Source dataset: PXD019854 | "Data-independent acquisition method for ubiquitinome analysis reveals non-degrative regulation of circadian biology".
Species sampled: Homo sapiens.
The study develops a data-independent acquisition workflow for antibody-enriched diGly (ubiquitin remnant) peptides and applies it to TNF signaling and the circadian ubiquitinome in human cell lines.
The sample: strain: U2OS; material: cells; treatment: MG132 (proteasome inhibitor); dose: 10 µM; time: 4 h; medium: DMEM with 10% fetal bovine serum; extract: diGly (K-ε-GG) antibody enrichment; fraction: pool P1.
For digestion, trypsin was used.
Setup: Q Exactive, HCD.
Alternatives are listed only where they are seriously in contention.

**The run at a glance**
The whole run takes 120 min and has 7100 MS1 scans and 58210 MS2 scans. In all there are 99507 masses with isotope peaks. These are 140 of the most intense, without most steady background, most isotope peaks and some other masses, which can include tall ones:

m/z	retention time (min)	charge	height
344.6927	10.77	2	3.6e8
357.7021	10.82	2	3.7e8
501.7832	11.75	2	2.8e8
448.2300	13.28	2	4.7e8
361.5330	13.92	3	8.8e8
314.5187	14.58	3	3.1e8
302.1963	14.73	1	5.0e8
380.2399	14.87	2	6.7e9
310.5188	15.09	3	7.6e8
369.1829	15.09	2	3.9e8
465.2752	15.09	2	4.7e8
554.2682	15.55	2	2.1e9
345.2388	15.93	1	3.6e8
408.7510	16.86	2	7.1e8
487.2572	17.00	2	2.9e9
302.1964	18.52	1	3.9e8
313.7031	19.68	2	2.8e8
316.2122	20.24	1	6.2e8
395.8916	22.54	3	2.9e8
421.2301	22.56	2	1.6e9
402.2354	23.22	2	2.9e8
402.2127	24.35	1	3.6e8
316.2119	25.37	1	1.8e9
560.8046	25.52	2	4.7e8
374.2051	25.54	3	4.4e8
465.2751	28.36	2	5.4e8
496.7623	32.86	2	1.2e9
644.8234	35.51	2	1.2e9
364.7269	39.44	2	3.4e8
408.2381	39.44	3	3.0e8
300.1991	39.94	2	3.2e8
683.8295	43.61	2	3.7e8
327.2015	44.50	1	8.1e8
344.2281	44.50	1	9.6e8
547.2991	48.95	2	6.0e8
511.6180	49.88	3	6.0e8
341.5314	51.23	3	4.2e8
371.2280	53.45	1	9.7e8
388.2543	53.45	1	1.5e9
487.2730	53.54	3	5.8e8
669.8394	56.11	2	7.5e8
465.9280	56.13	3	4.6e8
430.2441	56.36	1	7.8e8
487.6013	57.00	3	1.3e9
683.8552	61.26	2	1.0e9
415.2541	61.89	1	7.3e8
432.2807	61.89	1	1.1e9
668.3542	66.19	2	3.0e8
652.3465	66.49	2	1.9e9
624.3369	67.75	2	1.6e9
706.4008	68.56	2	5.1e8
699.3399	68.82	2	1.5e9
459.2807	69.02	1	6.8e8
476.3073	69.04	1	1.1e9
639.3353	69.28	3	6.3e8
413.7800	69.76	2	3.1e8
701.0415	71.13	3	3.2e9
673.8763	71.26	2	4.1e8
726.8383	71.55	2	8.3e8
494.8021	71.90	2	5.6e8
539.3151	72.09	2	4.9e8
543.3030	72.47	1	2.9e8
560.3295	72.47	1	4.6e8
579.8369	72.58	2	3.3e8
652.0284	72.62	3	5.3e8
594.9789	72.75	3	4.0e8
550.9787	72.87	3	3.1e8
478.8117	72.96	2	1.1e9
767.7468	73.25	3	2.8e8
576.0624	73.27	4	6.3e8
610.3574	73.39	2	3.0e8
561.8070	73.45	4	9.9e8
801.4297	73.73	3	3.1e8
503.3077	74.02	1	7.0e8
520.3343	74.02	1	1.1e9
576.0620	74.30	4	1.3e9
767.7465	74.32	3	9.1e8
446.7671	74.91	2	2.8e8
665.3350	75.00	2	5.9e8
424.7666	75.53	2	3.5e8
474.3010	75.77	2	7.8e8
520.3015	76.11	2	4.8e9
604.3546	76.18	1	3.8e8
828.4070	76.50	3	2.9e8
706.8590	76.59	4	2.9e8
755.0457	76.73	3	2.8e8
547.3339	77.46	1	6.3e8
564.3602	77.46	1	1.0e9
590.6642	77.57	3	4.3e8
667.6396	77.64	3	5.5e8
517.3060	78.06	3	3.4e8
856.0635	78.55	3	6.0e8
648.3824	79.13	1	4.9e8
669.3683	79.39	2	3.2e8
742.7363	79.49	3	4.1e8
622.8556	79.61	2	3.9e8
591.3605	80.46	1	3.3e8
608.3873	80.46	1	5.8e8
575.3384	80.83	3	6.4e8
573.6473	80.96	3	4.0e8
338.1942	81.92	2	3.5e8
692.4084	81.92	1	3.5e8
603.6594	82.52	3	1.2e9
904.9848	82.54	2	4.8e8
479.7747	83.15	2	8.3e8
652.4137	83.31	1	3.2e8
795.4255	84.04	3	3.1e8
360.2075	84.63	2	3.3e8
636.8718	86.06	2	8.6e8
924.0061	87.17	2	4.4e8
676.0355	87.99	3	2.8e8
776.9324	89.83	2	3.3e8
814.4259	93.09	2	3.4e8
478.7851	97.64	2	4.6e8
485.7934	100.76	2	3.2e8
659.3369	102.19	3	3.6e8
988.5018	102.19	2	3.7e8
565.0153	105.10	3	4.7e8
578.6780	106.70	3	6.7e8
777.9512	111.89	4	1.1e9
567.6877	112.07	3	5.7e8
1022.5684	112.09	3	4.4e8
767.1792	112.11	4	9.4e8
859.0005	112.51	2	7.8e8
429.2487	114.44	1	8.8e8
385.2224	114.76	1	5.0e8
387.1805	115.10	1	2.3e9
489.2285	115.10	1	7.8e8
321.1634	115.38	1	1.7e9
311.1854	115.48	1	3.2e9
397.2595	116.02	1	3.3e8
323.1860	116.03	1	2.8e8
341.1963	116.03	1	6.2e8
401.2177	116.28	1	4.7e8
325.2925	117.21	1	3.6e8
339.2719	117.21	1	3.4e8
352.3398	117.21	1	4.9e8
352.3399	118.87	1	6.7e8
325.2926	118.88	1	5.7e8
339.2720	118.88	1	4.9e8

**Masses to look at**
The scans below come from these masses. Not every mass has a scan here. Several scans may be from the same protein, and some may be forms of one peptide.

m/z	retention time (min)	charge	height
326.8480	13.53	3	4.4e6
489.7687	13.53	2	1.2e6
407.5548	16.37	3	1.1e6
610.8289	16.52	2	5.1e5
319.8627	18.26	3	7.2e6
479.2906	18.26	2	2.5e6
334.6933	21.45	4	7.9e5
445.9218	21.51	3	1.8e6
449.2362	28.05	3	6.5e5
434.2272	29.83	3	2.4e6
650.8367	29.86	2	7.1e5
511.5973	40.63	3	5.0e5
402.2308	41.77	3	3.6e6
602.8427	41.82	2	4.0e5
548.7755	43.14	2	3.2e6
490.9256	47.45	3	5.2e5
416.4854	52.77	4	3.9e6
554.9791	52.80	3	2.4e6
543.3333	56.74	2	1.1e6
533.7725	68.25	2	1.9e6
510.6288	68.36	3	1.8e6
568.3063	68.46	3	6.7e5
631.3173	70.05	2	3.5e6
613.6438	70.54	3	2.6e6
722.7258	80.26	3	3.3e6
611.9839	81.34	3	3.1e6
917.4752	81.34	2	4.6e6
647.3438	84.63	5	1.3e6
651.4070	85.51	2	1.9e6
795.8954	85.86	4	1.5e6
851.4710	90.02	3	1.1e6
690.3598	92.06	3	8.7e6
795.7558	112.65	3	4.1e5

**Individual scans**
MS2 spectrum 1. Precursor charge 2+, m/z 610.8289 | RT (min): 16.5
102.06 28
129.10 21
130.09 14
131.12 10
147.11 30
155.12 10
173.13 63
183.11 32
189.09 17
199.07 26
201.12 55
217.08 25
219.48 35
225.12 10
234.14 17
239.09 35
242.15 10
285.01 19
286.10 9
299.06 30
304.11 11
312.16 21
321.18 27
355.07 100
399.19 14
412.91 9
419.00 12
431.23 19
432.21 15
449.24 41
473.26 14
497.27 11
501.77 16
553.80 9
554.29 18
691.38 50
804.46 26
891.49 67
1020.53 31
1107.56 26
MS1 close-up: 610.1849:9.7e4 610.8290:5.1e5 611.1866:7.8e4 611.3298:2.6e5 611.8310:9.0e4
Explained peaks: 147.11 = y1 +K, 234.14 = y2 +S, 321.18 = y3 +S, 449.24 = y4 +Q, 691.38 = y5 +K(+114.04), 804.46 = y6 +L, 891.49 = y7 +S, 1020.53 = y8 +E, 1107.56 = y9 +S, 554.29 = y9 2+, 201.12 = b2 +LS, 129.10 = y1-H2O, 130.09 = y1-NH3, 431.23 = y4-H2O, 432.21 = y4-NH3, 501.77 = y8-H2O 2+, 183.11 = b2-H2O, 312.16 = b3-H2O, 399.19 = b4-H2O, 173.13 = a2, 189.09 = int. SE-CO, 199.07 = int. SE-H2O, 217.08 = int. SE, 286.10 = int. SES-H2O, 304.11 = int. SES, 102.06 = immonium E
Call: LSESLK(+114.04)QSSK
ID confidence: 0.99

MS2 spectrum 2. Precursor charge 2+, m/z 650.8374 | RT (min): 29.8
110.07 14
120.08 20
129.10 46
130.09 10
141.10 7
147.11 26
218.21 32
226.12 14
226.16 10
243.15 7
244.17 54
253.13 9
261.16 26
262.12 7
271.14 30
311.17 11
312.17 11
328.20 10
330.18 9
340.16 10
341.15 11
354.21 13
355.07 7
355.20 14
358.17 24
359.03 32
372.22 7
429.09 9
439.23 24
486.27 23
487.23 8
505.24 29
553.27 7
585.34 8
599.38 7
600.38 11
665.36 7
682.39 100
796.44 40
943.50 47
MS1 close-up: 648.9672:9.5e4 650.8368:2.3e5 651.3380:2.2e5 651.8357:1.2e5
Explained peaks: 147.11 = y1 +K, 244.17 = y2 +P, 372.22 = y3 +Q, 486.27 = y4 +N, 585.34 = y5 +V, 682.39 = y6 +P, 796.44 = y7 +N, 943.50 = y8 +F, 358.17 = b2 +DK(+114.04), 505.24 = b3 +F, 129.10 = y1-H2O, 130.09 = y1-NH3, 226.16 = y2-H2O, 354.21 = y3-H2O, 355.20 = y3-NH3, 665.36 = y6-NH3, 340.16 = b2-H2O, 341.15 = b2-NH3, 487.23 = b3-H2O, 330.18 = a2, 226.12 = int. QP, 262.12 = int. FN, 311.17 = int. NPV, 439.23 = int. PVNQ, 120.08 = immonium F
Call: DK(+114.04)FNPVNQPK
ID confidence: 0.99

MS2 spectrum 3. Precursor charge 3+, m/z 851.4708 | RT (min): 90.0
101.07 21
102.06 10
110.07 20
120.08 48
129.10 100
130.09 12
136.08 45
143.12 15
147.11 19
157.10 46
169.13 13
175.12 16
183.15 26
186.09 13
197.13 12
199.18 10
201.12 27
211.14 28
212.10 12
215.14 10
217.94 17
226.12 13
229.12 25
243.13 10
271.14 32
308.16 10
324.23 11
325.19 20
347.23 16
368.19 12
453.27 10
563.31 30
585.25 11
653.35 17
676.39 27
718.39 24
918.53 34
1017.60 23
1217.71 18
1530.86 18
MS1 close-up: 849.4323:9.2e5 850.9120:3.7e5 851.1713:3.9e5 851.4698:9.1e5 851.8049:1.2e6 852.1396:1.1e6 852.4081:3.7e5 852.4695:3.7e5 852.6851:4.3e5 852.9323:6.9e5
Explained peaks: 147.11 = y1 +K, 347.23 = y3 +SL, 563.31 = y5 +SE, 676.39 = y6 +L, 918.53 = y7 +K(+114.04), 1017.60 = y8 +V, 1217.71 = y10 +SL, 1530.86 = y13 +GQQ, 157.10 = b2 +GV, 271.14 = b3 +N, 368.19 = b4 +P, 130.09 = y1-NH3, 129.10 = a2, 183.15 = int. PL-CO, 186.09 = int. GQ, 201.12 = int. SL, 211.14 = int. PL, 212.10 = int. NP, 215.14 = int. LE-CO, 243.13 = int. LE, 324.23 = int. PLL, 325.19 = int. NPL, 453.27 = int. PLLE, 653.35 = int. PLLEEA, 101.07 = immonium Q, 102.06 = immonium E
Call: GVNPLLEEAVGQQSLVK(+114.04)LSESLK
ID confidence: 0.99

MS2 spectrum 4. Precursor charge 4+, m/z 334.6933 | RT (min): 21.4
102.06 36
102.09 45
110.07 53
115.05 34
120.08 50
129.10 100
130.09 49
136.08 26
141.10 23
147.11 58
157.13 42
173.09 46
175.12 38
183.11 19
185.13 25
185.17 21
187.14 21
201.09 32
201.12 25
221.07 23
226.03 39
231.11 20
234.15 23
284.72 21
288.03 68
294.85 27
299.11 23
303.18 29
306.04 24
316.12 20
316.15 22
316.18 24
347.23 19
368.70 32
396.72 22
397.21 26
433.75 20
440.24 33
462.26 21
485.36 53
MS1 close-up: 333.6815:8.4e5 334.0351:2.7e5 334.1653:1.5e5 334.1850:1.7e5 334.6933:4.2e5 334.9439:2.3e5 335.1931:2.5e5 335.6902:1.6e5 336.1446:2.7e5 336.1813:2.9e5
Explained peaks: 175.12 = y1 +R, 303.18 = y2 +Q, 440.24 = y3 +H, 462.26 = y6 2+ +IQK(+114.04), 185.13 = b2 +LA, 397.21 = y5-NH3 2+, 157.13 = a2, 102.06 = immonium E, 110.07 = immonium H
Call: LAEVIQK(+114.04)HQR
ID confidence: 0.99

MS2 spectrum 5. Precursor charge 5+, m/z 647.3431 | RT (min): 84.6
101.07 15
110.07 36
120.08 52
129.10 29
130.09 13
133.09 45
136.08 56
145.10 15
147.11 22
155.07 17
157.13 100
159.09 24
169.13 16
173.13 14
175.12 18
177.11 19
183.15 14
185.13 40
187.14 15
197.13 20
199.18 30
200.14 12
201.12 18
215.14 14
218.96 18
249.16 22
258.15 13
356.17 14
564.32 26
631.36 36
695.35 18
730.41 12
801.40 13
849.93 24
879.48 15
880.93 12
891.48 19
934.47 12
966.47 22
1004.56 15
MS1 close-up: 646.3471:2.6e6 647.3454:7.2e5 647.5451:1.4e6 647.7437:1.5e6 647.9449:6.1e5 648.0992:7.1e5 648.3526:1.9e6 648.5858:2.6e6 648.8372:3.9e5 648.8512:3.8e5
Explained peaks: 147.11 = y1 +K, 966.47 = y15 2+, 185.13 = b2 +AL, 879.48 = b8, 129.10 = y1-H2O, 130.09 = y1-NH3, 258.15 = y2-NH3, 934.47 = y15-CH4SO 2+, 157.13 = a2, 356.17 = int. AFH, 101.07 = immonium Q, 110.07 = immonium H, 120.08 = immonium F, 159.09 = immonium W
Call: ALAFHPIEPVLITASEDHTLK(+114.04)M(+15.99)WNLQK
ID confidence: 0.60

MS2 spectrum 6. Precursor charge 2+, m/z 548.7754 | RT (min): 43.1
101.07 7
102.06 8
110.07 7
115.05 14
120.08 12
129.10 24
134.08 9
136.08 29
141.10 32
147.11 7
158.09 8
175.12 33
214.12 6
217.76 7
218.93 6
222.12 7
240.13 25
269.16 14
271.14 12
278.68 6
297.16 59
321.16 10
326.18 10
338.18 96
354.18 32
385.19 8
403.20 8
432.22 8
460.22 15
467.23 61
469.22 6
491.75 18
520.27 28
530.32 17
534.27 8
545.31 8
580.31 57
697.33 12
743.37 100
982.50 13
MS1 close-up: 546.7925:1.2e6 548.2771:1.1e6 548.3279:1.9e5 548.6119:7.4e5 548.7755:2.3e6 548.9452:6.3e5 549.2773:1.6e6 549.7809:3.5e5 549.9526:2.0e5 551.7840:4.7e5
Explained peaks: 175.12 = y1 +R, 338.18 = y2 +Y, 467.23 = y3 +E, 580.31 = y4 +L, 743.37 = y5 +Y, 354.18 = b2 +(-17.03)-QK(+114.04), 158.09 = y1-NH3, 321.16 = y2-NH3, 326.18 = a2, 101.07 = immonium Q, 102.06 = immonium E, 136.08 = immonium Y
Call: (-17.03)-QK(+114.04)YLEYR
ID confidence: 0.99

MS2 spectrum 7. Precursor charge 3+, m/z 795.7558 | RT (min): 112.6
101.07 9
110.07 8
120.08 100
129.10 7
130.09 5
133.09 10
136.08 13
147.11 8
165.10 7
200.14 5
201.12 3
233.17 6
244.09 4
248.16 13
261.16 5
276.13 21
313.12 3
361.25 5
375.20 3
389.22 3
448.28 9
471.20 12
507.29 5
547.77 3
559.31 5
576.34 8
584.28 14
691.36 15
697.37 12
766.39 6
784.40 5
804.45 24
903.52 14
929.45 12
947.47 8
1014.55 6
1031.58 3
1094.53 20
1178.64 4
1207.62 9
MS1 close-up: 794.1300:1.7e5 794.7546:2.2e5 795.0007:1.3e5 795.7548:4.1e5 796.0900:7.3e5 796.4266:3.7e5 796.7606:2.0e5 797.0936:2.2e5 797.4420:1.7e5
Explained peaks: 147.11 = y1 +K, 248.16 = y2 +T, 361.25 = y3 +L, 448.28 = y4 +S, 576.34 = y5 +Q, 691.36 = y6 +D, 804.45 = y7 +L, 903.52 = y8 +V, 1031.58 = y9 +Q, 1178.64 = y10 +F, 471.20 = b4, 584.28 = b5 +I, 697.37 = b6 +I, 784.40 = b7 +S, 947.47 = b8 +Y, 1094.53 = b9 +F, 547.77 = b9 2+, 1207.62 = b10 +L, 129.10 = y1-H2O, 130.09 = y1-NH3, 559.31 = y5-NH3, 1014.55 = y9-NH3, 507.29 = y9-H2O 2+, 766.39 = b7-H2O, 929.45 = b8-H2O, 201.12 = int. IS, 233.17 = int. FL-CO, 244.09 = int. DQ, 261.16 = int. FL, 276.13 = int. FQ, 375.20 = int. FQV, 389.22 = int. LFQ, 101.07 = immonium Q, 110.07 = immonium H, 120.08 = immonium F, 136.08 = immonium Y
Call: DAFHIISYFLFQVLDQSLTK
ID confidence: 0.99

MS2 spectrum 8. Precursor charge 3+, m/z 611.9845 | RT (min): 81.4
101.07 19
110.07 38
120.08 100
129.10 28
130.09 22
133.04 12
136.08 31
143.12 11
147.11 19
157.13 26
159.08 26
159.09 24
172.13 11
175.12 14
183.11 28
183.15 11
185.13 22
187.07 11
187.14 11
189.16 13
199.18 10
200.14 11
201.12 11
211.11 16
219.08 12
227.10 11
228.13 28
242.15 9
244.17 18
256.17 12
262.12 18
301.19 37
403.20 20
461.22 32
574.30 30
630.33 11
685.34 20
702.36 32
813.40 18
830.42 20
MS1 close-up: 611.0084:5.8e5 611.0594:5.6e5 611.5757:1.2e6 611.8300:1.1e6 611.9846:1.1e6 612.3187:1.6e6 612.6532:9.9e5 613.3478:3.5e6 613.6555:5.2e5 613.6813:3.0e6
Explained peaks: 147.11 = y1 +K, 244.17 = y2 +P, 301.19 = y3 +G, 461.22 = y4 +C(+57.02), 574.30 = y5 +L, 702.36 = y6 +Q, 830.42 = y7 +Q, 185.13 = b2 +LA, 256.17 = b3 +A, 403.20 = b4 +M(+15.99), 630.33 = b6 +LN, 129.10 = y1-H2O, 130.09 = y1-NH3, 685.34 = y6-NH3, 813.40 = y7-NH3, 157.13 = a2, 200.14 = int. LN-CO, 219.08 = int. AM(+15.99), 228.13 = int. LN, 242.15 = int. LQ, 262.12 = int. NF, 101.07 = immonium Q, 120.08 = immonium F, 133.04 = immonium C(cam)
Call: LAAM(+15.99)LNFNLQQLC(+57.02)GPK
ID confidence: 0.99

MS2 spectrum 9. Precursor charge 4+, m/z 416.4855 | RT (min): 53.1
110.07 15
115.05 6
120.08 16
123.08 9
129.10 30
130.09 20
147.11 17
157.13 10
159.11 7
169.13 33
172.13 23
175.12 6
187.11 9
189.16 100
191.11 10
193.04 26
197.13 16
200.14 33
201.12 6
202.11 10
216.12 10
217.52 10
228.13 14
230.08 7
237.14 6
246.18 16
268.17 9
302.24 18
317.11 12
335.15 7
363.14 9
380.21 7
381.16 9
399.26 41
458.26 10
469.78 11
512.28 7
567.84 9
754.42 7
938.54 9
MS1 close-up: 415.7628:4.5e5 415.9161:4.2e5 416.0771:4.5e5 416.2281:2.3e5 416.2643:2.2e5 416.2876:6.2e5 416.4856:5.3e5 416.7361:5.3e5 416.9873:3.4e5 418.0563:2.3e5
Explained peaks: 147.11 = y1 +K, 512.28 = y4 +HVE, 754.42 = y5 +K(+114.04), 938.54 = y7 +AI, 469.78 = y7 2+, 567.84 = y9 2+ +PV, 187.11 = b2 +VS, 129.10 = y1-H2O, 130.09 = y1-NH3, 159.11 = a2, 110.07 = immonium H
Call: VSDNLPVAIK(+114.04)HVEK
ID confidence: 0.90

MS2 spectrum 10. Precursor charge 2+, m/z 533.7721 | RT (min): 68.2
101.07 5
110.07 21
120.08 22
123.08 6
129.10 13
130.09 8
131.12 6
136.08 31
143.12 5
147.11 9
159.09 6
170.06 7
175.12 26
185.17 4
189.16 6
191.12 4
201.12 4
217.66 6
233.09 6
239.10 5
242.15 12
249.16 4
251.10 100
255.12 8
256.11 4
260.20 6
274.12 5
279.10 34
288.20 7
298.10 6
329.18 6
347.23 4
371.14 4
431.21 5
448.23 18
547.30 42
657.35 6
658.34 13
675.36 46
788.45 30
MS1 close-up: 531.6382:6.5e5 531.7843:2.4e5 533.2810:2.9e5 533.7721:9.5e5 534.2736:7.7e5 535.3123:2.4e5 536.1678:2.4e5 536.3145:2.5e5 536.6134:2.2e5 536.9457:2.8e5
Explained peaks: 175.12 = y1 +R, 288.20 = y2 +L, 448.23 = y3 +C(+57.02), 547.30 = y4 +V, 675.36 = y5 +Q, 788.45 = y6 +L, 279.10 = b2 +DY, 431.21 = y3-NH3, 658.34 = y5-NH3, 251.10 = a2, 242.15 = int. LQ, 274.12 = int. C(+57.02)L, 101.07 = immonium Q, 136.08 = immonium Y
Call: DYLQVC(+57.02)LR
ID confidence: 0.99

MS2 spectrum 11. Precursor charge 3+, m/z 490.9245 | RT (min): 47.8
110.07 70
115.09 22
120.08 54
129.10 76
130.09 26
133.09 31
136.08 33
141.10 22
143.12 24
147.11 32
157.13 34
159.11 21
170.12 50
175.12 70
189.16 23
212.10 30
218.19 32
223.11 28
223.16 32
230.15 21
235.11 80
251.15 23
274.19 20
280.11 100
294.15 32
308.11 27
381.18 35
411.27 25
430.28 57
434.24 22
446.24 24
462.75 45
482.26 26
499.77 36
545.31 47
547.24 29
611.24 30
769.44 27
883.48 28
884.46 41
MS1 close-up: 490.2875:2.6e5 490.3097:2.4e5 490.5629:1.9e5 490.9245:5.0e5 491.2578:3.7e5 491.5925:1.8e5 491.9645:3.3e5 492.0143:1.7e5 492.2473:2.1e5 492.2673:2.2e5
Explained peaks: none
Call: unknown

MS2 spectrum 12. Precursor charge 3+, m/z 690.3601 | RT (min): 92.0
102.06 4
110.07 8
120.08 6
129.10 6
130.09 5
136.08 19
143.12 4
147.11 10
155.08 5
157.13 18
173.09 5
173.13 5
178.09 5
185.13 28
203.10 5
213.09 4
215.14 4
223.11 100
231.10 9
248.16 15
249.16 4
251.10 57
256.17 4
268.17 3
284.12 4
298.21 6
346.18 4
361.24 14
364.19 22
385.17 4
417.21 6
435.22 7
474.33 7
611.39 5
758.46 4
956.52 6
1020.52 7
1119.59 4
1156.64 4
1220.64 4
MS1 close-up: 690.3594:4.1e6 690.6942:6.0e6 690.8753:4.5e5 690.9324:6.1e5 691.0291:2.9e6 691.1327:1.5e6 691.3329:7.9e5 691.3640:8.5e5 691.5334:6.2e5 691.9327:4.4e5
Explained peaks: 147.11 = y1 +K, 248.16 = y2 +T, 361.24 = y3 +L, 474.33 = y4 +I, 611.39 = y5 +H, 758.46 = y6 +F, 1020.52 = y8 +DM(+15.99), 1119.59 = y9 +V, 1220.64 = y10 +T, 251.10 = b2 +SY, 364.19 = b3 +L, 435.22 = b4 +A, 129.10 = y1-H2O, 130.09 = y1-NH3, 956.52 = y8-CH4SO, 1156.64 = y10-CH4SO, 346.18 = b3-H2O, 417.21 = b4-H2O, 223.11 = a2, 155.08 = int. AT-H2O, 157.13 = int. LA-CO, 173.09 = int. AT, 185.13 = int. LA, 203.10 = int. TE-CO, 213.09 = int. TE-H2O, 215.14 = int. LT, 231.10 = int. TE, 256.17 = int. ALA, 298.21 = int. LAL, 102.06 = immonium E, 110.07 = immonium H, 120.08 = immonium F, 136.08 = immonium Y
Call: SYLALATETVDM(+15.99)FHILTK
ID confidence: 0.99

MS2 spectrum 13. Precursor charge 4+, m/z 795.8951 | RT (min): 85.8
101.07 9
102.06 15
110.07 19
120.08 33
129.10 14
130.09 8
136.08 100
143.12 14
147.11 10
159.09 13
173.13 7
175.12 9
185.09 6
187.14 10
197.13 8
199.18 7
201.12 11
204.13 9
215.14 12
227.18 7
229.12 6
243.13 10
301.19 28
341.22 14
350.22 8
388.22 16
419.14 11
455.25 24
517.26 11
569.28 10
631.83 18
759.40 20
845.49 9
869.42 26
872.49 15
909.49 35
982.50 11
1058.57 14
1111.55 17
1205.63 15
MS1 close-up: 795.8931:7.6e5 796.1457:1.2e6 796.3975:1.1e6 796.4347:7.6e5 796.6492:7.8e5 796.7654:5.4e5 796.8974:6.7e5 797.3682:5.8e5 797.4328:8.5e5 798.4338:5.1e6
Explained peaks: 147.11 = y1 +K, 204.13 = y2 +G, 301.19 = y3 +P, 388.22 = y4 +S, 517.26 = y5 +E, 759.40 = y6 +K(+114.04), 872.49 = y7 +L, 1058.57 = y8 +W, 1205.63 = y9 +F, 869.42 = b8, 982.50 = b9 +L, 1111.55 = b10 +E, 129.10 = y1-H2O, 130.09 = y1-NH3, 185.09 = int. SP, 187.14 = int. IT-CO, 197.13 = int. IT-H2O, 201.12 = int. DI-CO, 215.14 = int. IT, 229.12 = int. DI, 243.13 = int. IE, 419.14 = int. TSDD, 102.06 = immonium E, 110.07 = immonium H, 120.08 = immonium F, 136.08 = immonium Y, 159.09 = immonium W
Call: YPTHIEGALEYGITSDDIFWLK(+114.04)ESPGK
ID confidence: 0.90

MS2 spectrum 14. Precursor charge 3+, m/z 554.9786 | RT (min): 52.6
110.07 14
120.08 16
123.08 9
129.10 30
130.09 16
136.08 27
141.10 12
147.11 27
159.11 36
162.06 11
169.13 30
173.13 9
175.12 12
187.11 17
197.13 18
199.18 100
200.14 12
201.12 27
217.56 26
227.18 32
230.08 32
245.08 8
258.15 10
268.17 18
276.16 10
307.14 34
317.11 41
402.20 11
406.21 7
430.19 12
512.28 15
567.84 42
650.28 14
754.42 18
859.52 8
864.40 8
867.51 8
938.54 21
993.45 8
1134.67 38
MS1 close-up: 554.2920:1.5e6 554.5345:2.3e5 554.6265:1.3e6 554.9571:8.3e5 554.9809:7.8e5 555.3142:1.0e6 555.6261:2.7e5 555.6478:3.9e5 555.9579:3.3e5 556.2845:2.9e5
The same neutral mass as scan 9, in a different charge state and at about the same time. The peaks in common include that scan's b2, y1, y4, y5, y7 and y9 2+.
Explained peaks: 147.11 = y1 +K, 276.16 = y2 +E, 512.28 = y4 +HV, 754.42 = y5 +K(+114.04), 867.51 = y6 +I, 938.54 = y7 +A, 1134.67 = y9 +PV, 567.84 = y9 2+, 187.11 = b2 +VS, 129.10 = y1-H2O, 130.09 = y1-NH3, 258.15 = y2-H2O, 159.11 = a2, 268.17 = int. PVA, 317.11 = int. SDN, 430.19 = int. SDNL, 110.07 = immonium H
Call: VSDNLPVAIK(+114.04)HVEK
ID confidence: 0.99

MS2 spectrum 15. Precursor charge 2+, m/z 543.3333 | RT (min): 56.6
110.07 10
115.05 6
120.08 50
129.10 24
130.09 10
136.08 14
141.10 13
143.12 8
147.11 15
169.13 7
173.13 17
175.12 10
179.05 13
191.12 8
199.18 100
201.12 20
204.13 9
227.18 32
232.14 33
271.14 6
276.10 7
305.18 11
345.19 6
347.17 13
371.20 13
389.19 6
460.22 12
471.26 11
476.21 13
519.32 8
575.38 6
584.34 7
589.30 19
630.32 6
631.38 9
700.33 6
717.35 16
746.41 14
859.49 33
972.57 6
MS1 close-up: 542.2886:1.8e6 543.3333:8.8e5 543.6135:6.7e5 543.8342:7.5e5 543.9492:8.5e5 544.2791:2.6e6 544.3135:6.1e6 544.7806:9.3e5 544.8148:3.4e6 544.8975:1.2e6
Explained peaks: 147.11 = y1 +K, 631.38 = y4 +K(+114.04)IE, 746.41 = y5 +D, 859.49 = y6 +L, 972.57 = y7 +L, 227.18 = b2 +LL, 129.10 = y1-H2O, 130.09 = y1-NH3, 199.18 = a2, 471.26 = int. LDK(+114.04), 584.34 = int. LLDK(+114.04)
Call: LLLDK(+114.04)IEK
ID confidence: 0.90
Competing matches: IILDK(+114.04)LEK (prob. 0.05)
Leucine and isoleucine cannot be told apart here.

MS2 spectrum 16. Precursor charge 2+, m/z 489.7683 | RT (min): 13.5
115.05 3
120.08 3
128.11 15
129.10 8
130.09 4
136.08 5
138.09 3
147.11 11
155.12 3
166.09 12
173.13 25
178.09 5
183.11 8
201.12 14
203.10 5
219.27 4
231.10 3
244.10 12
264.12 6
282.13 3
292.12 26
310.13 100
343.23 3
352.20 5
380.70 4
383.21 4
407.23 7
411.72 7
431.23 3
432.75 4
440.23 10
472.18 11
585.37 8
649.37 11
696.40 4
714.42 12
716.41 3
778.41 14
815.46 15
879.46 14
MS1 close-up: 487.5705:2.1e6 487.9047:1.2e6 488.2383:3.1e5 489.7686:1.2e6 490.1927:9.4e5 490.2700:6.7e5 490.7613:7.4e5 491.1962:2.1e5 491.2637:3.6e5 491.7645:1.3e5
Explained peaks: 147.11 = y1 +K, 407.23 = y3 +M(+15.99)L, 649.37 = y4 +K(+114.04), 778.41 = y5 +E, 879.46 = y6 +T, 440.23 = y6 2+, 201.12 = b2 +VT, 129.10 = y1-H2O, 130.09 = y1-NH3, 343.23 = y3-CH4SO, 585.37 = y4-CH4SO, 714.42 = y5-CH4SO, 380.70 = y5-H2O 2+, 815.46 = y6-CH4SO, 431.23 = y6-H2O 2+, 183.11 = b2-H2O, 173.13 = a2
Call: VTEK(+114.04)M(+15.99)LK
ID confidence: 0.99

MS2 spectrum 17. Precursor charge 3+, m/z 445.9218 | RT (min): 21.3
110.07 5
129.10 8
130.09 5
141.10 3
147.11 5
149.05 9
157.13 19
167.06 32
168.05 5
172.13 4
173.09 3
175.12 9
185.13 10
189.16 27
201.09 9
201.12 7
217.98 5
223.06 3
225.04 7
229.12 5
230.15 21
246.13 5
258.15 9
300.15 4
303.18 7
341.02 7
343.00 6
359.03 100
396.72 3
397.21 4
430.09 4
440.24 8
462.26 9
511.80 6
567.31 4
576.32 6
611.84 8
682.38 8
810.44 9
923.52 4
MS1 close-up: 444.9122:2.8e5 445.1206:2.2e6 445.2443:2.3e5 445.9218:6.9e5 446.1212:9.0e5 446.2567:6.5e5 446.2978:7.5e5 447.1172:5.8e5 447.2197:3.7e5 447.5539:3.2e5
Same neutral mass as scan 4, in a different charge state and at about the same time. Recurring here: scan 4's b2, y1, y2, y3 and y6 2+.
Explained peaks: 175.12 = y1 +R, 303.18 = y2 +Q, 440.24 = y3 +H, 682.38 = y4 +K(+114.04), 810.44 = y5 +Q, 923.52 = y6 +I, 462.26 = y6 2+, 511.80 = y7 2+ +V, 576.32 = y8 2+ +E, 611.84 = y9 2+ +A, 185.13 = b2 +LA, 397.21 = y5-NH3 2+, 567.31 = y8-H2O 2+, 157.13 = a2, 110.07 = immonium H
Call: LAEVIQK(+114.04)HQR
ID confidence: 0.99

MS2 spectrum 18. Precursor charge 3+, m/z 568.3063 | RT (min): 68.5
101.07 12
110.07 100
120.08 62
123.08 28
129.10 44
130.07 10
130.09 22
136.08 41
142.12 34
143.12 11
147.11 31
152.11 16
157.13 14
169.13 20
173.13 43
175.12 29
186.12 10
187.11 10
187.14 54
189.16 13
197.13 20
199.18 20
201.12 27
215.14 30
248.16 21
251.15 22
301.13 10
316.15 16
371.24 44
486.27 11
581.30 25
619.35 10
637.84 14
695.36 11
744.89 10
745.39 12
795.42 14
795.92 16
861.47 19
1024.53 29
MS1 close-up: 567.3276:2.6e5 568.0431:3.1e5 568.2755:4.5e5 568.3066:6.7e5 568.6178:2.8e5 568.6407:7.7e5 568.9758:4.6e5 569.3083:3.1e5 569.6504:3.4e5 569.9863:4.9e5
Explained peaks: 147.11 = y1 +K, 248.16 = y2 +T, 619.35 = y4 +K(+114.04)E, 861.47 = y6 +LE, 1024.53 = y7 +Y, 581.30 = y8 2+ +H, 637.84 = y9 2+ +L, 695.36 = y10 2+ +D, 744.89 = y11 2+ +V, 795.42 = y12 2+ +T, 215.14 = b2 +LT, 129.10 = y1-H2O, 130.09 = y1-NH3, 197.13 = b2-H2O, 187.14 = a2, 173.13 = int. TV-CO, 201.12 = int. TV, 251.15 = int. LH, 301.13 = int. HY, 316.15 = int. TVD, 110.07 = immonium H, 136.08 = immonium Y, 745.39 = y11 2+ isotope, 795.92 = y12 2+ isotope
Call: LTVDLHYLEK(+114.04)ETK
ID confidence: 0.99

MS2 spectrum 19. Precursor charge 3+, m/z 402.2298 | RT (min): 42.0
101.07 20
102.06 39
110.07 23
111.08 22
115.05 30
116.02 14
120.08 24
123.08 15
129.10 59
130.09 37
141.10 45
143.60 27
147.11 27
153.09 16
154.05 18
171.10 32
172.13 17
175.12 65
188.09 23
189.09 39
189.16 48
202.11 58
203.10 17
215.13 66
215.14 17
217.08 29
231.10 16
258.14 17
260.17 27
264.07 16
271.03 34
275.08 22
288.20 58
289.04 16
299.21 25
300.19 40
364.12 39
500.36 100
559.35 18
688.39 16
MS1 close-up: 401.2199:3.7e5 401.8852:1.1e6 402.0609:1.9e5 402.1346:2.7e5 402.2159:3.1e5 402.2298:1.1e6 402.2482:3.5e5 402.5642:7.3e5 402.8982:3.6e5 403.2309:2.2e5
Explained peaks: 175.12 = y1 +R, 288.20 = y2 +L, 500.36 = y4 +VI, 217.08 = b2 +SE, 364.12 = b3 +M(+15.99), 189.09 = a2, 102.06 = immonium E
Call: SEM(+15.99)VK(+114.04)VILR
ID confidence: 0.99

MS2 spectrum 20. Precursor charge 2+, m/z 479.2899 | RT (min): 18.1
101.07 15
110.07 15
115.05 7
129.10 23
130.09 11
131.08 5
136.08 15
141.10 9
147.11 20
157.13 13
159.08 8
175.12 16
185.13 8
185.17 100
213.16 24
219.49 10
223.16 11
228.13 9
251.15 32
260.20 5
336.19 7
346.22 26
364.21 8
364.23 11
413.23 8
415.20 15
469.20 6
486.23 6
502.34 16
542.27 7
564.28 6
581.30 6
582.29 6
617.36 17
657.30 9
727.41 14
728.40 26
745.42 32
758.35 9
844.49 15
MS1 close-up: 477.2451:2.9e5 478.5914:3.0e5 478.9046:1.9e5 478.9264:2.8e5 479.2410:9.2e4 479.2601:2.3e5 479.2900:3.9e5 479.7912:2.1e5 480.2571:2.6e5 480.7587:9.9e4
Explained peaks: 147.11 = y1 +K, 260.20 = y2 +L, 502.34 = y3 +K(+114.04), 617.36 = y4 +D, 745.42 = y5 +Q, 844.49 = y6 +V, 213.16 = b2 +IV, 129.10 = y1-H2O, 130.09 = y1-NH3, 727.41 = y5-H2O, 728.40 = y5-NH3, 364.21 = y5-H2O 2+, 185.17 = a2, 228.13 = int. VQ, 486.23 = int. QDK(+114.04), 101.07 = immonium Q
Call: IVQDK(+114.04)LK
ID confidence: 0.98

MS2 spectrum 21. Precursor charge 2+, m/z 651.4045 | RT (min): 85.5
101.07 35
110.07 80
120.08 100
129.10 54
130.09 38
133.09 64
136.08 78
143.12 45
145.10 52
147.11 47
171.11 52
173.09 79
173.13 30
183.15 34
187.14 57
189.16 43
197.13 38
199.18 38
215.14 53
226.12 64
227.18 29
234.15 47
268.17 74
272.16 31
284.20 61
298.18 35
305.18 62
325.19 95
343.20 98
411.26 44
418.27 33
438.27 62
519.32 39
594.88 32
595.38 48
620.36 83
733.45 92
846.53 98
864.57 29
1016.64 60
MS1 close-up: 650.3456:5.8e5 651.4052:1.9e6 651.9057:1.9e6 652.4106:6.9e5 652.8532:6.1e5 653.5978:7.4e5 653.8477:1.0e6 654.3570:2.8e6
Explained peaks: 147.11 = y1 +K, 234.15 = y2 +S, 305.18 = y3 +A, 418.27 = y4 +I, 519.32 = y5 +T, 620.36 = y6 +T, 733.45 = y7 +I, 846.53 = y8 +L, 1016.64 = y10 +GI, 173.09 = b2 +AT, 343.20 = b4 +IG, 129.10 = y1-H2O, 130.09 = y1-NH3, 268.17 = b3-H2O, 325.19 = b4-H2O, 438.27 = b5-H2O, 145.10 = a2, 143.12 = int. IG-CO, 171.11 = int. IG, 187.14 = int. TI-CO, 197.13 = int. TI-H2O, 199.18 = int. IL-CO, 215.14 = int. TI, 227.18 = int. IL, 272.16 = int. TIG, 284.20 = int. IGI
Call: ATIGILITTIASK
ID confidence: 0.99

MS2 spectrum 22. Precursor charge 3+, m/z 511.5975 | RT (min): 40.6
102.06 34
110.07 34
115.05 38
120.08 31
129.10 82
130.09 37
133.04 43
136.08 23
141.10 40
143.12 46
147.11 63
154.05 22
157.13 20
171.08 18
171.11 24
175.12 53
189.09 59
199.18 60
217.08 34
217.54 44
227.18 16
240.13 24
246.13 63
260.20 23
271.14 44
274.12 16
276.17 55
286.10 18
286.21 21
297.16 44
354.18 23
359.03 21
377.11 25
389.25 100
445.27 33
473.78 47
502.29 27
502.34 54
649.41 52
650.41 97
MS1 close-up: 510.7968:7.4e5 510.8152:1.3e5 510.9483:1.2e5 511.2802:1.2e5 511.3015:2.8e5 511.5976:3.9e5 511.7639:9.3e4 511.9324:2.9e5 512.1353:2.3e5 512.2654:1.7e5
Explained peaks: 147.11 = y1 +K, 389.25 = y2 +K(+114.04), 502.34 = y3 +I, 217.08 = b2 +SE, 377.11 = b3 +C(+57.02), 129.10 = y1-H2O, 130.09 = y1-NH3, 189.09 = a2, 102.06 = immonium E, 133.04 = immonium C(cam)
Call: SEC(+57.02)IGLENQIK(+114.04)K
ID confidence: 0.90

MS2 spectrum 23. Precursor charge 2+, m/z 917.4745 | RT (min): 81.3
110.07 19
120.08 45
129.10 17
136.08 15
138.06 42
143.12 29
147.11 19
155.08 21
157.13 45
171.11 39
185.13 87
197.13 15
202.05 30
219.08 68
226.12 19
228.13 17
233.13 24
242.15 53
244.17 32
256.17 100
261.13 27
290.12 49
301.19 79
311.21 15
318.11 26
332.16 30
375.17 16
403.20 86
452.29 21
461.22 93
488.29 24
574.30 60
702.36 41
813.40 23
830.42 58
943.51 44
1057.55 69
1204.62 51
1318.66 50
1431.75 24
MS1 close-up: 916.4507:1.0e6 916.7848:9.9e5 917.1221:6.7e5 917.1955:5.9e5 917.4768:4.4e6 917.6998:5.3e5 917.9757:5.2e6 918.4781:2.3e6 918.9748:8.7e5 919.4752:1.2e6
Same neutral mass as scan 8, at another charge and at about the same time. Recurring here: that scan's b4, y1, y2, y3, y4, y5, y6 and y7.
Explained peaks: 147.11 = y1 +K, 244.17 = y2 +P, 301.19 = y3 +G, 461.22 = y4 +C(+57.02), 574.30 = y5 +L, 702.36 = y6 +Q, 830.42 = y7 +Q, 943.51 = y8 +L, 1057.55 = y9 +N, 1204.62 = y10 +F, 1318.66 = y11 +N, 1431.75 = y12 +L, 185.13 = b2 +LA, 256.17 = b3 +A, 403.20 = b4 +M(+15.99), 129.10 = y1-H2O, 813.40 = y7-NH3, 452.29 = b5-CH4SO, 157.13 = a2, 155.08 = int. GP, 219.08 = int. AM(+15.99), 228.13 = int. LN, 233.13 = int. M(+15.99)L-CO, 242.15 = int. LQ, 261.13 = int. M(+15.99)L, 290.12 = int. AAM(+15.99), 332.16 = int. AM(+15.99)L, 375.17 = int. M(+15.99)LN, 120.08 = immonium F
Call: LAAM(+15.99)LNFNLQQLC(+57.02)GPK
ID confidence: 0.99

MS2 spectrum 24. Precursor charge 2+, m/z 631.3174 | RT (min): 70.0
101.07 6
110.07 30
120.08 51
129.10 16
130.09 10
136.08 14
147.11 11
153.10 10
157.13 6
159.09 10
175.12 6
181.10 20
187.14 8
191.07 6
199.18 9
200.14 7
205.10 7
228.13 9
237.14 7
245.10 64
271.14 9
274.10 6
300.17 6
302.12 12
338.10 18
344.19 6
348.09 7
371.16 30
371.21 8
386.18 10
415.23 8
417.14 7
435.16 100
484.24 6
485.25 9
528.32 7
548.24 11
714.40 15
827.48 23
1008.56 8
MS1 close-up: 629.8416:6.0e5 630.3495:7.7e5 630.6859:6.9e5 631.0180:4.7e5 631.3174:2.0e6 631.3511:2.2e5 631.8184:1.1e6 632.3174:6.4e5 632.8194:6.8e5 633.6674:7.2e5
Explained peaks: 191.07 = y2 +GD, 338.10 = y3 +M(+15.99), 435.16 = y4 +P, 548.24 = y5 +L, 344.19 = b2 +TK(+114.04), 415.23 = b3 +A, 528.32 = b4 +L, 714.40 = b5 +W, 827.48 = b6 +L, 274.10 = y3-CH4SO, 371.16 = y4-CH4SO, 417.14 = y4-H2O, 484.24 = y5-CH4SO, 302.12 = int. PM(+15.99)G, 371.21 = int. ALW, 159.09 = immonium W
Call: TK(+114.04)ALWLPM(+15.99)GD
ID confidence: 0.99

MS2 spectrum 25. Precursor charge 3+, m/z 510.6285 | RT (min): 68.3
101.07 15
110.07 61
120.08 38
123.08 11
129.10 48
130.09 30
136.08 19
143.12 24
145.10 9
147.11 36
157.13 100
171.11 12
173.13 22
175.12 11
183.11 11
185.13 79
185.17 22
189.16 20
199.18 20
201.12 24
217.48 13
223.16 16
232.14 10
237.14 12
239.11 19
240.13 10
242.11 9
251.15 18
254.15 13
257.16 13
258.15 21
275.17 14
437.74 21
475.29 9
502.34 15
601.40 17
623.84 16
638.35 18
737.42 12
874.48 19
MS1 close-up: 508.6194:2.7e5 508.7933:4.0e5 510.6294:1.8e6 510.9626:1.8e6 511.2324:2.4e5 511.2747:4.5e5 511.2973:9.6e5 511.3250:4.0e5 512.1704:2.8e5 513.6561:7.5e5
Explained peaks: 147.11 = y1 +K, 275.17 = y2 +Q, 475.29 = y4 +SI, 638.35 = y5 +Y, 737.42 = y6 +V, 874.48 = y7 +H, 437.74 = y7 2+, 623.84 = y11 2+, 185.13 = b2 +LA, 129.10 = y1-H2O, 130.09 = y1-NH3, 257.16 = y2-H2O, 258.15 = y2-NH3, 157.13 = a2, 143.12 = int. AV-CO, 171.11 = int. AV, 173.13 = int. VT-CO, 183.11 = int. VT-H2O, 201.12 = int. VT, 223.16 = int. IH-CO, 237.14 = int. HV, 251.15 = int. IH, 101.07 = immonium Q, 110.07 = immonium H, 136.08 = immonium Y
Call: LAVTASIHVYSIQK
ID confidence: 0.99

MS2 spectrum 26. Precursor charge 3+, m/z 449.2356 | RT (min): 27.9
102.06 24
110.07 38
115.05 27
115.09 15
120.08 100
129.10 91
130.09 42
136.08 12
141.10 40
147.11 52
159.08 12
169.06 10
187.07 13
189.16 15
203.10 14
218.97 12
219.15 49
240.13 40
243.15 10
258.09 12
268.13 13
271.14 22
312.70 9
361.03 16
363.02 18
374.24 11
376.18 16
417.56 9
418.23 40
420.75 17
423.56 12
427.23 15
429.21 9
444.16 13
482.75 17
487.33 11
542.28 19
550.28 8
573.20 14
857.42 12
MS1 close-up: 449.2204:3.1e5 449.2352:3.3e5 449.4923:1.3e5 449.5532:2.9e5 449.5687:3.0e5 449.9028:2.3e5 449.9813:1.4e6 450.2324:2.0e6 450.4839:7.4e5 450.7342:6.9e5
Explained peaks: 147.11 = y1 +K, 857.42 = y7, 429.21 = y7 2+, 550.28 = y8 2+ +K(+114.04), 129.10 = y1-H2O, 130.09 = y1-NH3, 219.15 = a2, 102.06 = immonium E, 110.07 = immonium H, 120.08 = immonium F
Call: FVK(+114.04)PLEM(+15.99)SHK
ID confidence: 0.90

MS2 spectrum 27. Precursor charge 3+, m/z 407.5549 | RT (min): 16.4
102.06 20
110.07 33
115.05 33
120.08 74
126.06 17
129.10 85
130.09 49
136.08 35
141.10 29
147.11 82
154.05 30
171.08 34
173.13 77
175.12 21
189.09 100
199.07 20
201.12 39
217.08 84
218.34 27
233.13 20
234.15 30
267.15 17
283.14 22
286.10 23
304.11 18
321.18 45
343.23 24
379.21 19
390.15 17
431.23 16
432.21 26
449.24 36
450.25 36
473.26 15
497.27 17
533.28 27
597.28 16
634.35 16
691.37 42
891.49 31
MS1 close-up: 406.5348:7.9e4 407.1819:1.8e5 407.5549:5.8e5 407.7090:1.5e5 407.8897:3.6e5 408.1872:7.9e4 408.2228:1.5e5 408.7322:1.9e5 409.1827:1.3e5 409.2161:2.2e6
Same neutral mass as scan 1, in a different charge state and at about the same time. The peaks in common include scan 1's b2, y1, y2, y3, y4, y5 and y7.
Explained peaks: 147.11 = y1 +K, 234.15 = y2 +S, 321.18 = y3 +S, 449.24 = y4 +Q, 691.37 = y5 +K(+114.04), 891.49 = y7 +SL, 201.12 = b2 +LS, 129.10 = y1-H2O, 130.09 = y1-NH3, 431.23 = y4-H2O, 432.21 = y4-NH3, 173.13 = a2, 286.10 = int. SES-H2O, 304.11 = int. SES, 102.06 = immonium E
Call: LSESLK(+114.04)QSSK
ID confidence: 0.99

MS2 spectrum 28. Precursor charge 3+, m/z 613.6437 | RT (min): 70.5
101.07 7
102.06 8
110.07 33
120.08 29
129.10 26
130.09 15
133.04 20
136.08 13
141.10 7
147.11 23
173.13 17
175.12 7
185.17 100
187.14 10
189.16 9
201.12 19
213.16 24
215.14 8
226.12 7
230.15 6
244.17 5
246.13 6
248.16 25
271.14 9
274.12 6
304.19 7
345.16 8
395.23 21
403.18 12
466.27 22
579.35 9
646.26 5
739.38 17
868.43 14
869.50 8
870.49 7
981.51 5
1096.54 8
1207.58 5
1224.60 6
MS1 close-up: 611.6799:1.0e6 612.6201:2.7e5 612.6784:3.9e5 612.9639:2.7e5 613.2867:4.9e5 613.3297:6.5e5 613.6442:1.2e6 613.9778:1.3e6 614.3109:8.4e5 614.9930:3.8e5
Explained peaks: 147.11 = y1 +K, 248.16 = y2 +T, 395.23 = y3 +F, 466.27 = y4 +A, 579.35 = y5 +L, 739.38 = y6 +C(+57.02), 868.43 = y7 +E, 981.51 = y8 +L, 1096.54 = y9 +D, 1224.60 = y10 +Q, 213.16 = b2 +VI, 129.10 = y1-H2O, 130.09 = y1-NH3, 230.15 = y2-H2O, 1207.58 = y10-NH3, 185.17 = a2, 246.13 = int. IC(+57.02)-CO, 274.12 = int. IC(+57.02), 345.16 = int. C(+57.02)LA, 403.18 = int. C(+57.02)K(+114.04), 646.26 = int. C(+57.02)K(+114.04)QD, 101.07 = immonium Q, 102.06 = immonium E, 120.08 = immonium F, 133.04 = immonium C(cam)
Call: VIC(+57.02)K(+114.04)QDLEC(+57.02)LAFTK
ID confidence: 0.99

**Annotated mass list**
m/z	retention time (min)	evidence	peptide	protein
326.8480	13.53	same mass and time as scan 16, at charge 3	VTEK(+114.04)M(+15.99)LK	POLK
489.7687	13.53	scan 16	VTEK(+114.04)M(+15.99)LK	POLK
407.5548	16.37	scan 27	LSESLK(+114.04)QSSK	ETAA1
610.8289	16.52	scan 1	LSESLK(+114.04)QSSK	ETAA1
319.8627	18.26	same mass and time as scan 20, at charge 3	IVQDK(+114.04)LK	TNPO2
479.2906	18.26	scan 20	IVQDK(+114.04)LK	TNPO2
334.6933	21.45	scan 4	LAEVIQK(+114.04)HQR	ALDH16A1
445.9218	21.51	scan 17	LAEVIQK(+114.04)HQR	ALDH16A1
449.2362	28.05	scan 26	FVK(+114.04)PLEM(+15.99)SHK	POLK
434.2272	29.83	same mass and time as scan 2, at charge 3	DK(+114.04)FNPVNQPK	POLK
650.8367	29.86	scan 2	DK(+114.04)FNPVNQPK	POLK
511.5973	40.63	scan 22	SEC(+57.02)IGLENQIK(+114.04)K	HAUS6
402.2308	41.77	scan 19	SEM(+15.99)VK(+114.04)VILR	MAGEL2
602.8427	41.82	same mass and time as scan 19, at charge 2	SEM(+15.99)VK(+114.04)VILR	MAGEL2
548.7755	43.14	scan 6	(-17.03)-QK(+114.04)YLEYR	MAGEL2
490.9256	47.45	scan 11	no label	-
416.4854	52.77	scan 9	VSDNLPVAIK(+114.04)HVEK	PIM1
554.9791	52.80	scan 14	VSDNLPVAIK(+114.04)HVEK	PIM1
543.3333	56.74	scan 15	LLLDK(+114.04)IEK	HAUS6 (or a close relative)
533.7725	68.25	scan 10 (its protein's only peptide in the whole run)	DYLQVC(+57.02)LR	KIF20B (rests on one peptide)
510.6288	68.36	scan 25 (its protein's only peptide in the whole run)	LAVTASIHVYSIQK	POLD3 (rests on one peptide)
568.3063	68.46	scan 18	LTVDLHYLEK(+114.04)ETK	HAUS6
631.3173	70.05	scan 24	TK(+114.04)ALWLPM(+15.99)GD	ALDH16A1
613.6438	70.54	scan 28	VIC(+57.02)K(+114.04)QDLEC(+57.02)LAFTK	HAUS6
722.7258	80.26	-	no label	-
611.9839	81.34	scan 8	LAAM(+15.99)LNFNLQQLC(+57.02)GPK	UBE4B
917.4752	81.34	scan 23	LAAM(+15.99)LNFNLQQLC(+57.02)GPK	UBE4B
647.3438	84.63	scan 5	ALAFHPIEPVLITASEDHTLK(+114.04)M(+15.99)WNLQK (uncertain)	STRN, if the peptide is right
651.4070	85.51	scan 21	ATIGILITTIASK	TNPO2
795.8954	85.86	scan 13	YPTHIEGALEYGITSDDIFWLK(+114.04)ESPGK	TXNRD2
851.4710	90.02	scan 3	GVNPLLEEAVGQQSLVK(+114.04)LSESLK	ETAA1
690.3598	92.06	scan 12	SYLALATETVDM(+15.99)FHILTK	UBE4B
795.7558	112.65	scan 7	DAFHIISYFLFQVLDQSLTK	HAUS6

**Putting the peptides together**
- Scans 1, 3 and 27: 2 peptides of Ewing's tumor-associated antigen 1 (ETAA1, Q9NY74). These scans cover residues 858-884 of its 926 residues.
- Scans 2, 16 and 26: 3 peptides of DNA polymerase kappa (POLK, Q9UBT6). These scans cover residues 360-366, 555-564 and 813-822 of its 870 residues.
- Scans 4, 17 and 24: 2 peptides of Aldehyde dehydrogenase family 16 member A1 (ALDH16A1, Q8IZ83). These scans cover residues 108-117 and 793-802 of its 802 residues.
- Scans 6 and 19: 2 peptides of MAGE-like protein 2 (MAGEL2, Q9UJ55). These scans cover residues 1044-1052 and 1164-1170 of its 1249 residues.
- Scans 7, 15, 18, 22 and 28: 5 peptides of HAUS augmin-like complex subunit 6 (HAUS6, Q7Z4H7). These scans cover residues 52-71, 206-217, 279-286, 330-342 and 691-704 of its 955 residues. 1 of the peptides could also come from a close relative.
- Scans 8, 12 and 23: 2 peptides of Ubiquitin conjugation factor E4 B (UBE4B, O95155). These scans cover residues 1085-1102 and 1117-1132 of its 1302 residues.
- Scans 20 and 21: 2 peptides of Transportin-2 (TNPO2, O14787). These scans cover residues 30-36 and 106-118 of its 897 residues.